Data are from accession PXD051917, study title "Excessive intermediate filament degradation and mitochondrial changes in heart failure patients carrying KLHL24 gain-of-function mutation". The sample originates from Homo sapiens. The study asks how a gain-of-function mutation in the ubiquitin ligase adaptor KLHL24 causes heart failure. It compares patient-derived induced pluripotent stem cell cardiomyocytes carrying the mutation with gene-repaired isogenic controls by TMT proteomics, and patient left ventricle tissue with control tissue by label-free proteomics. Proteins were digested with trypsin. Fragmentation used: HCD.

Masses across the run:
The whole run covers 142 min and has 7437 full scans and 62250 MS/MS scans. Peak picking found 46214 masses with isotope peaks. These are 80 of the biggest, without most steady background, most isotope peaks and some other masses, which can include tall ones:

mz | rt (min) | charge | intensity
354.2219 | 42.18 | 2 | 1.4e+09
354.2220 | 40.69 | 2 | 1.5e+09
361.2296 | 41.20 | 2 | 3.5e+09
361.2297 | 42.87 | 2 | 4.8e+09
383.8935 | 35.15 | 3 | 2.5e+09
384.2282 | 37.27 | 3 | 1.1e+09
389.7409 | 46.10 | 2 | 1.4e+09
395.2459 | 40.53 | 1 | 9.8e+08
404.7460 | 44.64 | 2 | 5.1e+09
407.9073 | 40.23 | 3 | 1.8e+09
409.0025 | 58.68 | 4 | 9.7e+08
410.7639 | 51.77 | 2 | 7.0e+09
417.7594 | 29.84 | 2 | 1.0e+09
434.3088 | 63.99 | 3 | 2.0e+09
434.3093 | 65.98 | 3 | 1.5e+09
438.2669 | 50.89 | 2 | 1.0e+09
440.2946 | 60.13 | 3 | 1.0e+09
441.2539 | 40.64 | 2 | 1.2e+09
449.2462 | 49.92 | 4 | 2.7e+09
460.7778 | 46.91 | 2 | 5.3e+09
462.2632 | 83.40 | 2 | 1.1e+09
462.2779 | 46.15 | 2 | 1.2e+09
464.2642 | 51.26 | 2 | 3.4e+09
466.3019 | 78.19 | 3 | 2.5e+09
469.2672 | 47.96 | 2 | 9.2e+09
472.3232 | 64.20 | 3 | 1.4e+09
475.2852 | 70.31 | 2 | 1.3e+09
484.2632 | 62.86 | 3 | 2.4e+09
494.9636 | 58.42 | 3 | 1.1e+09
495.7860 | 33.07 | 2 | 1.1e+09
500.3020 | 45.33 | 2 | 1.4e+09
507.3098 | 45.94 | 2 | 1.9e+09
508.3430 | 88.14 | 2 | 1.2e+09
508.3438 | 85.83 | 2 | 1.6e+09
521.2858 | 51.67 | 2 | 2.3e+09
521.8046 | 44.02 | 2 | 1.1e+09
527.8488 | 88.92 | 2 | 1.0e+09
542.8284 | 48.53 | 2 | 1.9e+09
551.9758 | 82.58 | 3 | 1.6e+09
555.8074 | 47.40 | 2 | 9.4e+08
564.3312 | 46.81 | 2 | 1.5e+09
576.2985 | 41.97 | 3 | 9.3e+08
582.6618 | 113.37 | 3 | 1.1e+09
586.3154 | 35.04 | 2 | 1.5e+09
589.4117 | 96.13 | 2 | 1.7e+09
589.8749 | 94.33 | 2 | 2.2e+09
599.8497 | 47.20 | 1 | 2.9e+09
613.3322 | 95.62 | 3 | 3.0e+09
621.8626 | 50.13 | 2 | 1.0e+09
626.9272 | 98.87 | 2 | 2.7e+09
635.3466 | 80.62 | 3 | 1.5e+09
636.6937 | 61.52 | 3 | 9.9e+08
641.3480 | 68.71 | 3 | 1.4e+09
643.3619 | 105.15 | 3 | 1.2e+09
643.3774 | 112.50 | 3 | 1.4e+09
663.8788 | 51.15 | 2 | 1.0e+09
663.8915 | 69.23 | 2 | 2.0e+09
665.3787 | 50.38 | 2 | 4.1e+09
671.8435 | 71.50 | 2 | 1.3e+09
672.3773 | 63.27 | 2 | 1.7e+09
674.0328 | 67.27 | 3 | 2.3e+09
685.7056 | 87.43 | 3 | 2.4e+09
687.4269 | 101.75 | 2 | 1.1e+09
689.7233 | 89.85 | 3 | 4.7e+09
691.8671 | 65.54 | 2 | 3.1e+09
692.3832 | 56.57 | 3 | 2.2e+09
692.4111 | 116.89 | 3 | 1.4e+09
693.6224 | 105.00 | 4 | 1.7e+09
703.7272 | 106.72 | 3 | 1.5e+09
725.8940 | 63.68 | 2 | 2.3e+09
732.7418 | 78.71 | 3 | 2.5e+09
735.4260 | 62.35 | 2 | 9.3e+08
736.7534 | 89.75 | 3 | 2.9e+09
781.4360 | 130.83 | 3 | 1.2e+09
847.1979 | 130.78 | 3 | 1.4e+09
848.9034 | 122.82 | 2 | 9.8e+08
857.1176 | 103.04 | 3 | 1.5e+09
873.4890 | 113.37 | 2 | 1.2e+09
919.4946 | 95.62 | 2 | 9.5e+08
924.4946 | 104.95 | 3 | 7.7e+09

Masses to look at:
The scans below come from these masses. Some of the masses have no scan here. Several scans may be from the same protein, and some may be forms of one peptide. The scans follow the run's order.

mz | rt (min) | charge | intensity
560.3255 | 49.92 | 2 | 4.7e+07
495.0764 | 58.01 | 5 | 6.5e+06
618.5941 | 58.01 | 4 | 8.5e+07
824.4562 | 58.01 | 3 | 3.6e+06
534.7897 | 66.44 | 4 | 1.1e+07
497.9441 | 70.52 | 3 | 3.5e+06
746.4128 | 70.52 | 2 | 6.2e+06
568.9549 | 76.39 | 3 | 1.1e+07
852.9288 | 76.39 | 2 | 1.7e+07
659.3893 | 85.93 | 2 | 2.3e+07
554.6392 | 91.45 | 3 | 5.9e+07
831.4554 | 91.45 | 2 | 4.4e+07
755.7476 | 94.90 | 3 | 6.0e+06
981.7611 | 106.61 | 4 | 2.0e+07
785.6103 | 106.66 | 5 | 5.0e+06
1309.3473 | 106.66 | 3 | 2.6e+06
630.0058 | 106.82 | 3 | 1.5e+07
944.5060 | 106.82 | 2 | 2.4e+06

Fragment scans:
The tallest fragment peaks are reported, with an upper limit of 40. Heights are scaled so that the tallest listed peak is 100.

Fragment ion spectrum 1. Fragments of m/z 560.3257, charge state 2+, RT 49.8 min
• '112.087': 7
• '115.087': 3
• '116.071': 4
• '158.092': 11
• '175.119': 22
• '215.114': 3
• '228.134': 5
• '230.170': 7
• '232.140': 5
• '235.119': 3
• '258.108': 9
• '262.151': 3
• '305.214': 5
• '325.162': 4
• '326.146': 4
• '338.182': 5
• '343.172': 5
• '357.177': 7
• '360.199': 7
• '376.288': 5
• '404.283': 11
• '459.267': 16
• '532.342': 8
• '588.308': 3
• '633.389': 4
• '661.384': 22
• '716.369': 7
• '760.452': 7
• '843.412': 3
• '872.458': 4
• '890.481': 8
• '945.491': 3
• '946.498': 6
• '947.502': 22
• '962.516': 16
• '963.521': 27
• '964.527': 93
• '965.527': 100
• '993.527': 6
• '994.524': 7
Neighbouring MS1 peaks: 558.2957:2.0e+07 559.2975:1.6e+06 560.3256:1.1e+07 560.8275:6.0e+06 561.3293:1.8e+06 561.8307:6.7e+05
Interpreted peaks: 175.12 = y(1); 232.14 = y(2); 360.20 = y(3); 459.27 = y(4); 588.31 = y(5); 716.37 = y(6); 404.28 = b(1); 532.34 = b(2); 661.38 = b(3); 760.45 = b(4); 158.09 = y(1)-NH3; 215.11 = y(2)-NH3; 343.17 = y(3)-NH3; 376.29 = a(1); 633.39 = a(3); 357.18 = internal QEV; 112.09 = imm. R-NH3; 305.21 = intact tag
Interpretation: (+304.21)-VQEVQGR
Confidence: 99%
Source protein: Titin (TTN, Q8WZ42)

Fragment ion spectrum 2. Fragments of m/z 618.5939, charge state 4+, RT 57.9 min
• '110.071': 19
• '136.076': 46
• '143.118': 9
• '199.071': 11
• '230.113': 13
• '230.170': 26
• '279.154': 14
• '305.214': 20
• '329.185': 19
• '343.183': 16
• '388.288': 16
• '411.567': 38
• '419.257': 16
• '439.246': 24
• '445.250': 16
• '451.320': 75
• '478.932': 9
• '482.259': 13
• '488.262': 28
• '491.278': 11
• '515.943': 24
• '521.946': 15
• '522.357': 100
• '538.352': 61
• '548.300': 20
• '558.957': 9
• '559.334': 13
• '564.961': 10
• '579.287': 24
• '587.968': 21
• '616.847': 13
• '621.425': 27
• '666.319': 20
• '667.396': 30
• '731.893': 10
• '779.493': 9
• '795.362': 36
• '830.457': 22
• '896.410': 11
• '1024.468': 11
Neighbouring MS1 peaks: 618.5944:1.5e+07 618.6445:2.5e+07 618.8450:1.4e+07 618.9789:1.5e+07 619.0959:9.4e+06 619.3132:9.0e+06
Interpreted peaks: 451.32 = y(1); 522.36 = y(2); 621.43 = y(3); 779.49 = y(5); 491.28 = b(2); 548.30 = b(3); 343.18 = b(4)^2; 559.33 = b(5)^2; 616.85 = b(6)^2; 411.57 = b(6)^3; 445.25 = b(7)^3; 731.89 = b(8)^2; 488.26 = b(8)^3; 521.95 = b(9)^3; 564.96 = b(10)^3; 110.07 = imm. H; 305.21 = intact tag
Interpretation: (+304.21)-GEGHK(+304.21)DTETESAVAK(+304.21)
Confidence: 99%
Source protein: Titin (TTN, Q8WZ42)

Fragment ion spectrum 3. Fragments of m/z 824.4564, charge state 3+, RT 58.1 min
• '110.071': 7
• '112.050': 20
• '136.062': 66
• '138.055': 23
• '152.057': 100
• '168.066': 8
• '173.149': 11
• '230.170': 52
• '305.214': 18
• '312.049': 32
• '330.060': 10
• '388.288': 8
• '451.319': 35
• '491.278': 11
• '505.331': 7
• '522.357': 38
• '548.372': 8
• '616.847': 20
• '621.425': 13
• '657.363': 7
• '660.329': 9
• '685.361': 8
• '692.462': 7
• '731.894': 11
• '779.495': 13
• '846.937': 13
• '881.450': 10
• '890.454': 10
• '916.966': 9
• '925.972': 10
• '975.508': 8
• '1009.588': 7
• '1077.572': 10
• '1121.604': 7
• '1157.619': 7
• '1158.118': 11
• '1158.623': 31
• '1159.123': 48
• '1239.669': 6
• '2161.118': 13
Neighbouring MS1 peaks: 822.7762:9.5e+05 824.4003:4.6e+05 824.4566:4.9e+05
Same neutral mass as scan 2, in a different charge state and at about the same time. The peaks in common include scan 2's b(2), b(6)^2, b(8)^2, y(1), y(2), y(3) and y(5).
Interpreted peaks: 451.32 = y(1); 522.36 = y(2); 621.43 = y(3); 692.46 = y(4); 779.50 = y(5); 1009.59 = y(7); 1239.67 = y(9); 491.28 = b(2); 685.36 = b(4); 616.85 = b(6)^2; 731.89 = b(8)^2; 846.94 = b(10)^2; 890.45 = b(11)^2; 925.97 = b(12)^2; 975.51 = b(13)^2; 505.33 = y(2)-NH3; 1121.60 = y(8)-NH3; 881.45 = b(11)-H2O^2; 916.97 = b(12)-H2O^2; 657.36 = a(4); 110.07 = imm. H; 305.21 = intact tag
Interpretation: (+304.21)-GEGHK(+304.21)DTETESAVAK(+304.21)
Confidence: 99%
Source protein: Titin (TTN, Q8WZ42)

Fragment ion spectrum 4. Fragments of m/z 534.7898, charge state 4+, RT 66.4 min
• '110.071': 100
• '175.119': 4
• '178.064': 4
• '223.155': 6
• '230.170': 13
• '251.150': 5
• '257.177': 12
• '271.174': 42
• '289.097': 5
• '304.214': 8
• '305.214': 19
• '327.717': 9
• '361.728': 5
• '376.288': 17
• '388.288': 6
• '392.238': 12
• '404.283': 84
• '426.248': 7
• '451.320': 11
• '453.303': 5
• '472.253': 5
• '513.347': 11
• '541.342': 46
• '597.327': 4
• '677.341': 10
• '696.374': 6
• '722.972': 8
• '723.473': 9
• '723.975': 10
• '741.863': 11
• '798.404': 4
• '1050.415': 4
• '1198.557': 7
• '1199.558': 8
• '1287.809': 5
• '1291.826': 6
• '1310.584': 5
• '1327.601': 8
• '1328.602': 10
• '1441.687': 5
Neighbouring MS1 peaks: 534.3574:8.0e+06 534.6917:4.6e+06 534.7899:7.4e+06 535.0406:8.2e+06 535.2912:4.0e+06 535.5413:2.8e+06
Interpreted peaks: 451.32 = y(1); 304.21 = y(2)^2; 361.73 = y(3)^2; 426.25 = y(4)^2; 597.33 = y(7)^2; 677.34 = y(8)^2; 741.86 = y(9)^2; 798.40 = y(10)^2; 404.28 = b(1); 541.34 = b(2); 271.17 = b(2)^2; 327.72 = b(3)^2; 392.24 = b(4)^2; 472.25 = b(5)^2; 376.29 = a(1); 513.35 = a(2); 223.16 = internal HL-CO; 251.15 = internal HL; 289.10 = internal C(+57.02)Q; 110.07 = imm. H; 305.21 = intact tag
Interpretation: (+304.21)-VHLEC(+57.02)QVDEDRK(+304.21)
Confidence: 99%
Source protein: Titin (TTN, Q8WZ42)

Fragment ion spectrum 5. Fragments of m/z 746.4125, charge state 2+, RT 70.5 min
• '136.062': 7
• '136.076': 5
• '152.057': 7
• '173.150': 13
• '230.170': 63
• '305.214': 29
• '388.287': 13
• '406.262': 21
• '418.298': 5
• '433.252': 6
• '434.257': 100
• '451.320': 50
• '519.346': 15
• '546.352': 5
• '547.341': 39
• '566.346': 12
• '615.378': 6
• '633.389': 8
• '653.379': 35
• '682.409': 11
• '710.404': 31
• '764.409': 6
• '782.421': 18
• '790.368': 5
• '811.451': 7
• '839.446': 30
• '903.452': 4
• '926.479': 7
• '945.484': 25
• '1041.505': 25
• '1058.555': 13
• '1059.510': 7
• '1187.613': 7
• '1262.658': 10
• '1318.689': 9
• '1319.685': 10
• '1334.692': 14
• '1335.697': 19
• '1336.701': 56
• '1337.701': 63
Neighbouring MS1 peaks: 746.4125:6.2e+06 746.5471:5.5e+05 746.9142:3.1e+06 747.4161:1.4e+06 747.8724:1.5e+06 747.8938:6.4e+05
Interpreted peaks: 451.32 = y(1); 566.35 = y(2); 653.38 = y(3); 782.42 = y(4); 945.48 = y(5); 434.26 = b(1); 547.34 = b(2); 710.40 = b(3); 839.45 = b(4); 926.48 = b(5); 1041.51 = b(6); 764.41 = y(4)-H2O; 406.26 = a(1); 519.35 = a(2); 682.41 = a(3); 811.45 = a(4); 136.08 = imm. Y; 305.21 = intact tag
Interpretation: (+304.21)-EIYESDK(+304.21)
Confidence: 99%
Source protein: Titin (TTN, Q8WZ42)

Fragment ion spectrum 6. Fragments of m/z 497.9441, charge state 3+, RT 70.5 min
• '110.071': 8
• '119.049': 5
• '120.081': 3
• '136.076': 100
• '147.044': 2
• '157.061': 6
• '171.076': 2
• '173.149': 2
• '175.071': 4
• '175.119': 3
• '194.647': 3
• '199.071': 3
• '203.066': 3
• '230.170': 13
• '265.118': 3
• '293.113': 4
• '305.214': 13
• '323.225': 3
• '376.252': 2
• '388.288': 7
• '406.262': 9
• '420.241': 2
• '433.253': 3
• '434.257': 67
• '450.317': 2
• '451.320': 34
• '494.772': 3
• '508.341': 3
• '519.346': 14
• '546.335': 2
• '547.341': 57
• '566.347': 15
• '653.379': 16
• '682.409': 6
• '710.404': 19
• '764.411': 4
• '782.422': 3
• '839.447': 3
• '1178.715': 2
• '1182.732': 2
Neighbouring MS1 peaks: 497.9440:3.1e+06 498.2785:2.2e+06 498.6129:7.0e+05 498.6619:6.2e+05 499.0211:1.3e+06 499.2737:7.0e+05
The same neutral mass as scan 5, at another charge and at about the same time. The peaks in common include scan 5's b(1), b(2), b(3), b(4), y(1), y(2), y(3) and y(4).
Interpreted peaks: 451.32 = y(1); 566.35 = y(2); 653.38 = y(3); 782.42 = y(4); 434.26 = b(1); 547.34 = b(2); 710.40 = b(3); 839.45 = b(4); 764.41 = y(4)-H2O; 406.26 = a(1); 519.35 = a(2); 682.41 = a(3); 175.07 = internal SD-CO; 203.07 = internal SD; 265.12 = internal YE-CO; 293.11 = internal YE; 136.08 = imm. Y; 305.21 = intact tag
Interpretation: (+304.21)-EIYESDK(+304.21)
Confidence: 99%
Source protein: Titin (TTN, Q8WZ42)

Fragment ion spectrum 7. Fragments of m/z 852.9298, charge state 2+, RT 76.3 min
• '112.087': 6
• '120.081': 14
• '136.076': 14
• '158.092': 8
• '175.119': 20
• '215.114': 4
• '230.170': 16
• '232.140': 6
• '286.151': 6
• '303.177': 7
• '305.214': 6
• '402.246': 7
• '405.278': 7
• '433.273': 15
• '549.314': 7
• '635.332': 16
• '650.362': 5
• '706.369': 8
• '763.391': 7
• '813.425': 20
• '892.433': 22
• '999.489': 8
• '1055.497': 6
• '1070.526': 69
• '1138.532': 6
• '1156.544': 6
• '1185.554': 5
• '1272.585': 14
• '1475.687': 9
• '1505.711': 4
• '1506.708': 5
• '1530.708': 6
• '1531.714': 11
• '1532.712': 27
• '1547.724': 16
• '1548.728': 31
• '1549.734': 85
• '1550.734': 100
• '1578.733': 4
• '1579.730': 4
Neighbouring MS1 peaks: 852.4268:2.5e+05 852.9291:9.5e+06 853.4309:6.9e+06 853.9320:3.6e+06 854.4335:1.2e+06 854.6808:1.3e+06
Interpreted peaks: 175.12 = y(1); 232.14 = y(2); 303.18 = y(3); 402.25 = y(4); 549.31 = y(5); 650.36 = y(6); 813.43 = y(7); 999.49 = y(9); 1070.53 = y(10); 1185.55 = y(11); 1272.59 = y(12); 433.27 = b(1); 635.33 = b(3); 706.37 = b(4); 763.39 = b(5); 892.43 = b(6); 1055.50 = b(7); 1156.54 = b(8); 158.09 = y(1)-NH3; 215.11 = y(2)-NH3; 286.15 = y(3)-NH3; 1138.53 = b(8)-H2O; 405.28 = a(1); 112.09 = imm. R-NH3; 120.08 = imm. F; 136.08 = imm. Y; 305.21 = intact tag
Interpretation: (+304.21)-QSDAGEYTFVAGR
Confidence: 99%
Source protein: Titin (TTN, Q8WZ42)

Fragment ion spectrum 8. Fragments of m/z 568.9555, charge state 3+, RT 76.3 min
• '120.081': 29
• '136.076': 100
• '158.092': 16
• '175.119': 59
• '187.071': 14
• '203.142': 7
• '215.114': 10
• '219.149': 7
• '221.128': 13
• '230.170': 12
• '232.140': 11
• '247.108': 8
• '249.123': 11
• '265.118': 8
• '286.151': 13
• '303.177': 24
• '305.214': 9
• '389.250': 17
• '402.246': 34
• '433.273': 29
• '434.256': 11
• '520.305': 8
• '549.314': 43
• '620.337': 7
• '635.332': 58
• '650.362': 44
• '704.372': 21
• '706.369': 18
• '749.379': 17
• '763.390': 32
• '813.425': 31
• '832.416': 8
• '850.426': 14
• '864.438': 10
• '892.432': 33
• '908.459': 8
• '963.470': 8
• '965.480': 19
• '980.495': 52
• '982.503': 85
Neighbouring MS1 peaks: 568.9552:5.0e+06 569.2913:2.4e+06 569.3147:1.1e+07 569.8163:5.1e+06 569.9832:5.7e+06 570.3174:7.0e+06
The same neutral mass as scan 7, in a different charge state and at about the same time. Shared peaks include that scan's b(6), y(1), y(2), y(3), y(4), y(5), y(6) and y(7).
Interpreted peaks: 175.12 = y(1); 232.14 = y(2); 303.18 = y(3); 402.25 = y(4); 549.31 = y(5); 650.36 = y(6); 813.43 = y(7); 433.27 = b(1); 520.31 = b(2); 635.33 = b(3); 706.37 = b(4); 763.39 = b(5); 892.43 = b(6); 158.09 = y(1)-NH3; 215.11 = y(2)-NH3; 286.15 = y(3)-NH3; 864.44 = a(6); 187.07 = internal DA; 221.13 = internal TF-CO; 247.11 = internal YT-H2O; 249.12 = internal TF; 265.12 = internal YT; 120.08 = imm. F; 136.08 = imm. Y; 305.21 = intact tag
Interpretation: (+304.21)-QSDAGEYTFVAGR
Confidence: 99%
Source protein: Titin (TTN, Q8WZ42)

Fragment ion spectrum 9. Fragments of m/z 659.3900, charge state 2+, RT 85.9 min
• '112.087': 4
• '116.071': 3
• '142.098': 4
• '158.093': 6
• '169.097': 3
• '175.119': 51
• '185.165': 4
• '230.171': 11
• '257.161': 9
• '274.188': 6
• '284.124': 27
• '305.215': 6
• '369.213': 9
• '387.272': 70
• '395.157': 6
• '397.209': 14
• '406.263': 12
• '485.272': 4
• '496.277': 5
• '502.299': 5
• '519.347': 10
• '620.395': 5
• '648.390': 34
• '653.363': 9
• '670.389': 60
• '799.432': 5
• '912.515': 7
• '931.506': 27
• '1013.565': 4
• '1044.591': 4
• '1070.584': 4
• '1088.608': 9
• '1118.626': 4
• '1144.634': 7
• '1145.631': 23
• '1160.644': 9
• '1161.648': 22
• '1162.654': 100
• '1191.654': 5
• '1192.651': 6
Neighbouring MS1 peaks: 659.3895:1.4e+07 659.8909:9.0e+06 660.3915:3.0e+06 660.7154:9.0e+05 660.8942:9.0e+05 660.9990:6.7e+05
Interpreted peaks: 175.12 = y(1); 274.19 = y(2); 387.27 = y(3); 502.30 = y(4); 670.39 = y(6); 799.43 = y(7); 912.52 = y(8); 406.26 = b(1); 519.35 = b(2); 648.39 = b(3); 931.51 = b(6); 1044.59 = b(7); 158.09 = y(1)-NH3; 257.16 = y(2)-NH3; 485.27 = y(4)-NH3; 653.36 = y(6)-NH3; 620.40 = a(3); 169.10 = internal PA; 284.12 = internal PAD; 397.21 = internal PADI; 496.28 = internal PADIV; 112.09 = imm. R-NH3; 305.22 = intact tag
Interpretation: (+304.21)-TLEPADIVR
Confidence: 99%
Source protein: Titin (TTN, Q8WZ42)

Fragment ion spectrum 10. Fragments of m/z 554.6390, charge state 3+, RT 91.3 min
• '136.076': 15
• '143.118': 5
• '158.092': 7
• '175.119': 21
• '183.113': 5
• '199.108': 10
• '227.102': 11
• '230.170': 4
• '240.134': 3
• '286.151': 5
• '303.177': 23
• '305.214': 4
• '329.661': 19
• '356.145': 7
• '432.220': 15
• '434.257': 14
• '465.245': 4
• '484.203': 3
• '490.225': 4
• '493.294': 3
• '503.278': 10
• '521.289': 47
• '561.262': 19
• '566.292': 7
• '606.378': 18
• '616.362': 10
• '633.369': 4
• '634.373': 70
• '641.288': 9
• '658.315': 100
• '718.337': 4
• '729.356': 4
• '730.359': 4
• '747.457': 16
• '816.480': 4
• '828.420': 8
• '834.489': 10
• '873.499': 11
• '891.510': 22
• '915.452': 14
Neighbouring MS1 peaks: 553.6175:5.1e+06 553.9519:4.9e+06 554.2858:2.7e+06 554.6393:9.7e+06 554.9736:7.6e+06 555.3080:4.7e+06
Interpreted peaks: 175.12 = y(1); 303.18 = y(2); 432.22 = y(3); 561.26 = y(4); 658.32 = y(5); 329.66 = y(5)^2; 828.42 = y(7); 915.45 = y(8); 434.26 = b(1); 521.29 = b(2); 634.37 = b(3); 747.46 = b(4); 834.49 = b(5); 891.51 = b(6); 158.09 = y(1)-NH3; 286.15 = y(2)-NH3; 641.29 = y(5)-NH3; 503.28 = b(2)-H2O; 616.36 = b(3)-H2O; 816.48 = b(5)-H2O; 873.50 = b(6)-H2O; 493.29 = a(2); 606.38 = a(3); 199.11 = internal PE-CO; 227.10 = internal PE; 356.15 = internal PEE; 484.20 = internal PEEQ; 305.21 = intact tag
Interpretation: (+304.21)-ESLLSGIPEEQR
Confidence: 99%
Source protein: Titin (TTN, Q8WZ42)

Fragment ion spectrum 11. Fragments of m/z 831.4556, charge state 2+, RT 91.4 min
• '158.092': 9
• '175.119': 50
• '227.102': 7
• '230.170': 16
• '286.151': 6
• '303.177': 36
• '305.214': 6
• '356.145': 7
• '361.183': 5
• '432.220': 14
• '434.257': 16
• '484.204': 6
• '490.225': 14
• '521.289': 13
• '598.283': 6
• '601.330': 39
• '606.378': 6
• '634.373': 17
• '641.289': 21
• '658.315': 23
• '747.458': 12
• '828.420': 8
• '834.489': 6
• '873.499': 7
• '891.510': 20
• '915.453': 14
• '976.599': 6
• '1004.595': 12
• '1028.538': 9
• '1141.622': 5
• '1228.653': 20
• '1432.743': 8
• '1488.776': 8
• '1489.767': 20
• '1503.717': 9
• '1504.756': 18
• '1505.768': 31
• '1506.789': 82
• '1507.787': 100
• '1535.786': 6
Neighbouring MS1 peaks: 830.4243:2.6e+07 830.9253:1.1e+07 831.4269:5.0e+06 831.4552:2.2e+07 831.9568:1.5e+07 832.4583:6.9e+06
Same neutral mass as scan 10, at another charge and at about the same time. The peaks in common include that scan's b(5), b(6), y(1), y(2), y(3), y(5), y(7) and y(8).
Interpreted peaks: 175.12 = y(1); 303.18 = y(2); 432.22 = y(3); 658.32 = y(5); 828.42 = y(7); 915.45 = y(8); 1028.54 = y(9); 1141.62 = y(10); 1228.65 = y(11); 434.26 = b(1); 521.29 = b(2); 634.37 = b(3); 747.46 = b(4); 834.49 = b(5); 891.51 = b(6); 1004.60 = b(7); 158.09 = y(1)-NH3; 286.15 = y(2)-NH3; 641.29 = y(5)-NH3; 873.50 = b(6)-H2O; 606.38 = a(3); 976.60 = a(7); 227.10 = internal PE; 356.15 = internal PEE; 484.20 = internal PEEQ; 305.21 = intact tag
Interpretation: (+304.21)-ESLLSGIPEEQR
Confidence: 99%
Source protein: Titin (TTN, Q8WZ42)

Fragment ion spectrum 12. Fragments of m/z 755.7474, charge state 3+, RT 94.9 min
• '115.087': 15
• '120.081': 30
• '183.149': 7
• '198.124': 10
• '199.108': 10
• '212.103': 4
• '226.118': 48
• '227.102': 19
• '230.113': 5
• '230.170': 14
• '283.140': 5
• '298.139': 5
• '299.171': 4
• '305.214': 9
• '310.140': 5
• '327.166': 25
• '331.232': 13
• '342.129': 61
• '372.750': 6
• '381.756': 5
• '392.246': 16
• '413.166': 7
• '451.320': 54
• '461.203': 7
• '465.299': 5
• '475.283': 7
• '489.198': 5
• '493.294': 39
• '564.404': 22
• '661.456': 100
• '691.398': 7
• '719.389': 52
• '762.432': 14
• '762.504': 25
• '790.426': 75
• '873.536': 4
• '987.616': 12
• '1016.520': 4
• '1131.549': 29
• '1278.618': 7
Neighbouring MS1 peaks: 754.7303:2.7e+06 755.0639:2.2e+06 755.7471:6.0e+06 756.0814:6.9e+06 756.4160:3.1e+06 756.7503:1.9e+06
Interpreted peaks: 451.32 = y(1); 564.40 = y(2); 661.46 = y(3); 331.23 = y(3)^2; 762.50 = y(4); 381.76 = y(4)^2; 987.62 = y(6); 392.25 = b(1); 493.29 = b(2); 719.39 = b(4); 790.43 = b(5); 1016.52 = b(7); 1131.55 = b(8); 1278.62 = b(9); 372.75 = y(4)-H2O^2; 873.54 = y(5)-NH3; 475.28 = b(2)-H2O; 465.30 = a(2); 691.40 = a(4); 762.43 = a(5); 198.12 = internal PQ-CO; 199.11 = internal TP; 212.10 = internal QT-H2O; 226.12 = internal PQ; 227.10 = internal PE; 230.11 = internal QT; 298.14 = internal PEA; 327.17 = internal PQT; 342.13 = internal PED; 413.17 = internal APED; 489.20 = internal PEDF; 120.08 = imm. F; 305.21 = intact tag
Interpretation: (+304.21)-STPEAPEDFPQTPLK(+304.21)
Confidence: 99%
Source protein: Titin (TTN, Q8WZ42)

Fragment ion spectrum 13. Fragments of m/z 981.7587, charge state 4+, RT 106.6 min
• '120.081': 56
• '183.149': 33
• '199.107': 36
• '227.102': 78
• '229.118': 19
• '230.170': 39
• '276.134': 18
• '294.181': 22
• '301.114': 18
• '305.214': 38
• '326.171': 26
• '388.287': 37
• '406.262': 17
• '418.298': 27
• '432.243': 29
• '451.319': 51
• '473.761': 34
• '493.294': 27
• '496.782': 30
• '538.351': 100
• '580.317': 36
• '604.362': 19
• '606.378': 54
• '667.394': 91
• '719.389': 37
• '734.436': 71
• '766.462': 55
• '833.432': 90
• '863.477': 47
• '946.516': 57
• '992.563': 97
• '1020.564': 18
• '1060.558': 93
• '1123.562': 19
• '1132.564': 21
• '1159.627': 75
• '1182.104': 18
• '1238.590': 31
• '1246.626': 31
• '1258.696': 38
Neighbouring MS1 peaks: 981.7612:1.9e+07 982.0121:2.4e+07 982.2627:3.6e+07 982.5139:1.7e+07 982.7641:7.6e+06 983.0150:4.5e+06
Interpreted peaks: 451.32 = y(1); 538.35 = y(2); 667.39 = y(3); 766.46 = y(4); 992.56 = y(6); 496.78 = y(6)^2; 406.26 = b(1); 493.29 = b(2); 606.38 = b(3); 734.44 = b(4); 863.48 = b(5); 1123.56 = b(7); 1238.59 = b(8); 1132.56 = b(15)^2; 1182.10 = b(16)^2; 1246.63 = b(17)^2; 199.11 = internal EP-CO; 227.10 = internal EP; 229.12 = internal VE; 326.17 = internal VEP; 120.08 = imm. F; 305.21 = intact tag
Interpretation: (+304.21)-TSLQEEMDSFSGSQK(+304.21)VEPITEPEVESK(+304.21)
Confidence: 99%
Source protein: Titin (TTN, Q8WZ42)

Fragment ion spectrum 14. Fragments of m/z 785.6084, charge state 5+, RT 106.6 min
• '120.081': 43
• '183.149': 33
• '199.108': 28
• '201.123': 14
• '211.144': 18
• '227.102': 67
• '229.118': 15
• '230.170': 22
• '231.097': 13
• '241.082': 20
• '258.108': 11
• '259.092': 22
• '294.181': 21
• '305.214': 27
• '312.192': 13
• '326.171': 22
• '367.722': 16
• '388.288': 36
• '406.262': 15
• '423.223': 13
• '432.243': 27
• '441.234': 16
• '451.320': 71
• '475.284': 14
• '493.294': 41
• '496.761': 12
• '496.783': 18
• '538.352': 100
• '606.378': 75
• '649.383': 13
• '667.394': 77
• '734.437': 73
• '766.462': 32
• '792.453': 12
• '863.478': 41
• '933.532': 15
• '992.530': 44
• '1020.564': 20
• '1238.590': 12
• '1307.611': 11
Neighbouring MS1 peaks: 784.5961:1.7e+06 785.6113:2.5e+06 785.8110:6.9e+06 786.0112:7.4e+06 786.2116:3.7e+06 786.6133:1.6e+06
The same neutral mass as scan 13, at another charge and at about the same time. Recurring here: scan 13's b(4), b(5), b(8), y(1), y(2), y(3), y(4) and y(6)^2.
Interpreted peaks: 451.32 = y(1); 538.35 = y(2); 667.39 = y(3); 766.46 = y(4); 496.78 = y(6)^2; 406.26 = b(1); 493.29 = b(2); 606.38 = b(3); 734.44 = b(4); 863.48 = b(5); 992.53 = b(6); 1238.59 = b(8); 649.38 = y(3)-H2O; 475.28 = b(2)-H2O; 1307.61 = b(9)-H2O; 183.15 = internal PI-CO; 199.11 = internal EP-CO; 201.12 = internal SL; 211.14 = internal PI; 227.10 = internal EP; 229.12 = internal VE; 231.10 = internal TE; 241.08 = internal EE-H2O; 258.11 = internal QE; 259.09 = internal EE; 294.18 = internal PIT-H2O; 312.19 = internal PIT; 326.17 = internal VEP; 441.23 = internal EPIT; 120.08 = imm. F; 305.21 = intact tag
Interpretation: (+304.21)-TSLQEEMDSFSGSQK(+304.21)VEPITEPEVESK(+304.21)
Confidence: 90%
Source protein: Titin (TTN, Q8WZ42)

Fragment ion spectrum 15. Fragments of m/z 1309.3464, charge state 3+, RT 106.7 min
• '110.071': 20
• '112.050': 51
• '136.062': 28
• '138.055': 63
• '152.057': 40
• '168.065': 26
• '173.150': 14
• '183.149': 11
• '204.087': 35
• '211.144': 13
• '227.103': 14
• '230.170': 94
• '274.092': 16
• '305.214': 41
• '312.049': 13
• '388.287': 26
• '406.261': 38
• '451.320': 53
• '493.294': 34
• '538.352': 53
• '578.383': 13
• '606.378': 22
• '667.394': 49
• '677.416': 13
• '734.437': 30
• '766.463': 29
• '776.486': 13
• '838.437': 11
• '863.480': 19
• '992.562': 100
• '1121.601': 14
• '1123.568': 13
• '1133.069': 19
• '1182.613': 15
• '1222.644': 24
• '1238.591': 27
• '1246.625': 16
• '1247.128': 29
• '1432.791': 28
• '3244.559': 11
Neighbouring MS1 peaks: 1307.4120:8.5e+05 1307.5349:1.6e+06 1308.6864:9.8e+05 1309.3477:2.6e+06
Interpreted peaks: 451.32 = y(1); 538.35 = y(2); 667.39 = y(3); 766.46 = y(4); 992.56 = y(6); 1121.60 = y(7); 1222.64 = y(8); 1432.79 = y(10); 406.26 = b(1); 493.29 = b(2); 606.38 = b(3); 734.44 = b(4); 863.48 = b(5); 1123.57 = b(7); 1238.59 = b(8); 1246.63 = b(17)^2; 578.38 = a(3); 183.15 = internal PI-CO; 211.14 = internal PI; 227.10 = internal EP; 305.21 = intact tag; 1247.13 = b(17)^2 iso1
Interpretation: (+304.21)-TSLQEEMDSFSGSQK(+304.21)VEPITEPEVESK(+304.21) picked at isotope +2
Confidence: 75%
Alternatives: (+304.21)-TSLQEEMDSFSGSQ(+0.98)K(+304.21)VEPITEPEVESK(+304.21) picked at isotope +1 - 20%
Deamidation and a 13C precursor both add about 1 Da.
Source protein: Titin (TTN, Q8WZ42)

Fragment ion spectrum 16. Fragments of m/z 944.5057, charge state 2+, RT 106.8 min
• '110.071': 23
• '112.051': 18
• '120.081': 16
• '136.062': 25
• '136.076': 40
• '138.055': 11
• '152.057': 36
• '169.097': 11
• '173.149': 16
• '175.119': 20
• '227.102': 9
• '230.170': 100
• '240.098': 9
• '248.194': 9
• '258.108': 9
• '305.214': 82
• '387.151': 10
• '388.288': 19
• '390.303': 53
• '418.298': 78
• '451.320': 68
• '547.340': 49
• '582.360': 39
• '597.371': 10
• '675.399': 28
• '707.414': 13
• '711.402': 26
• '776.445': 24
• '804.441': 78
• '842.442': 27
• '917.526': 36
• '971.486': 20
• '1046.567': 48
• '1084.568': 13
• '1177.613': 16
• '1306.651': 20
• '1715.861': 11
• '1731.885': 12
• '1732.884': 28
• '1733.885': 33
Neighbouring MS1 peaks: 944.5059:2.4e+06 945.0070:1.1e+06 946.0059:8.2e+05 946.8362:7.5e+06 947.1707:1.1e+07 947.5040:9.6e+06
Interpreted peaks: 451.32 = y(1); 582.36 = y(2); 711.40 = y(3); 842.44 = y(4); 971.49 = y(5); 1084.57 = y(6); 418.30 = b(1); 547.34 = b(2); 675.40 = b(3); 804.44 = b(4); 917.53 = b(5); 1046.57 = b(6); 1177.61 = b(7); 1306.65 = b(8); 390.30 = a(1); 776.45 = a(4); 240.10 = internal EQ-H2O; 258.11 = internal EQ; 387.15 = internal EQE; 305.21 = intact tag
Interpretation: (+304.21)-IEQEIEMEMK(+304.21)
Confidence: 99%
Source protein: Titin (TTN, Q8WZ42)

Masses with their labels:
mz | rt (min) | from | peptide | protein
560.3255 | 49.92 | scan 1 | (+304.21)-VQEVQGR | TTN
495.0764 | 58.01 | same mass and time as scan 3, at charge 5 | (+304.21)-GEGHK(+304.21)DTETESAVAK(+304.21) | TTN
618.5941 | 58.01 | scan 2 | (+304.21)-GEGHK(+304.21)DTETESAVAK(+304.21) | TTN
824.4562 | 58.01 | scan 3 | (+304.21)-GEGHK(+304.21)DTETESAVAK(+304.21) | TTN
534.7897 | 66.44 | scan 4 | (+304.21)-VHLEC(+57.02)QVDEDRK(+304.21) | TTN
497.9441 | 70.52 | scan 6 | (+304.21)-EIYESDK(+304.21) | TTN
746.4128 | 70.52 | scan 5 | (+304.21)-EIYESDK(+304.21) | TTN
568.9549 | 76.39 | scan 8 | (+304.21)-QSDAGEYTFVAGR | TTN
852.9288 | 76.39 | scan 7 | (+304.21)-QSDAGEYTFVAGR | TTN
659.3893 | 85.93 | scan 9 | (+304.21)-TLEPADIVR | TTN
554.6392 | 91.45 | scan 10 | (+304.21)-ESLLSGIPEEQR | TTN
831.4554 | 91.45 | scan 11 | (+304.21)-ESLLSGIPEEQR | TTN
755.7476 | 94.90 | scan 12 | (+304.21)-STPEAPEDFPQTPLK(+304.21) | TTN
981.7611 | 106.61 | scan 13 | (+304.21)-TSLQEEMDSFSGSQK(+304.21)VEPITEPEVESK(+304.21) | TTN
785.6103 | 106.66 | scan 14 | (+304.21)-TSLQEEMDSFSGSQK(+304.21)VEPITEPEVESK(+304.21) | TTN
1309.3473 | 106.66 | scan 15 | (+304.21)-TSLQEEMDSFSGSQK(+304.21)VEPITEPEVESK(+304.21) picked at isotope +2 (uncertain) | TTN
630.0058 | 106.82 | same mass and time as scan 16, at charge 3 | (+304.21)-IEQEIEMEMK(+304.21) | TTN
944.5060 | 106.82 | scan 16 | (+304.21)-IEQEIEMEMK(+304.21) | TTN

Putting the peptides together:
- Scans 1, 2, 3, 4, 5, 6, 7, 8, 9, 10, 11, 12, 13, 14, 15 and 16: 10 peptides of Titin (TTN, Q8WZ42). These scans cover residues 3212-3224, 3444-3453, 3596-3610, 3727-3741, 4052-4058, 4064-4075, 4184-4210, 4422-4428, 4588-4599 and 4763-4771 of its 34350 residues.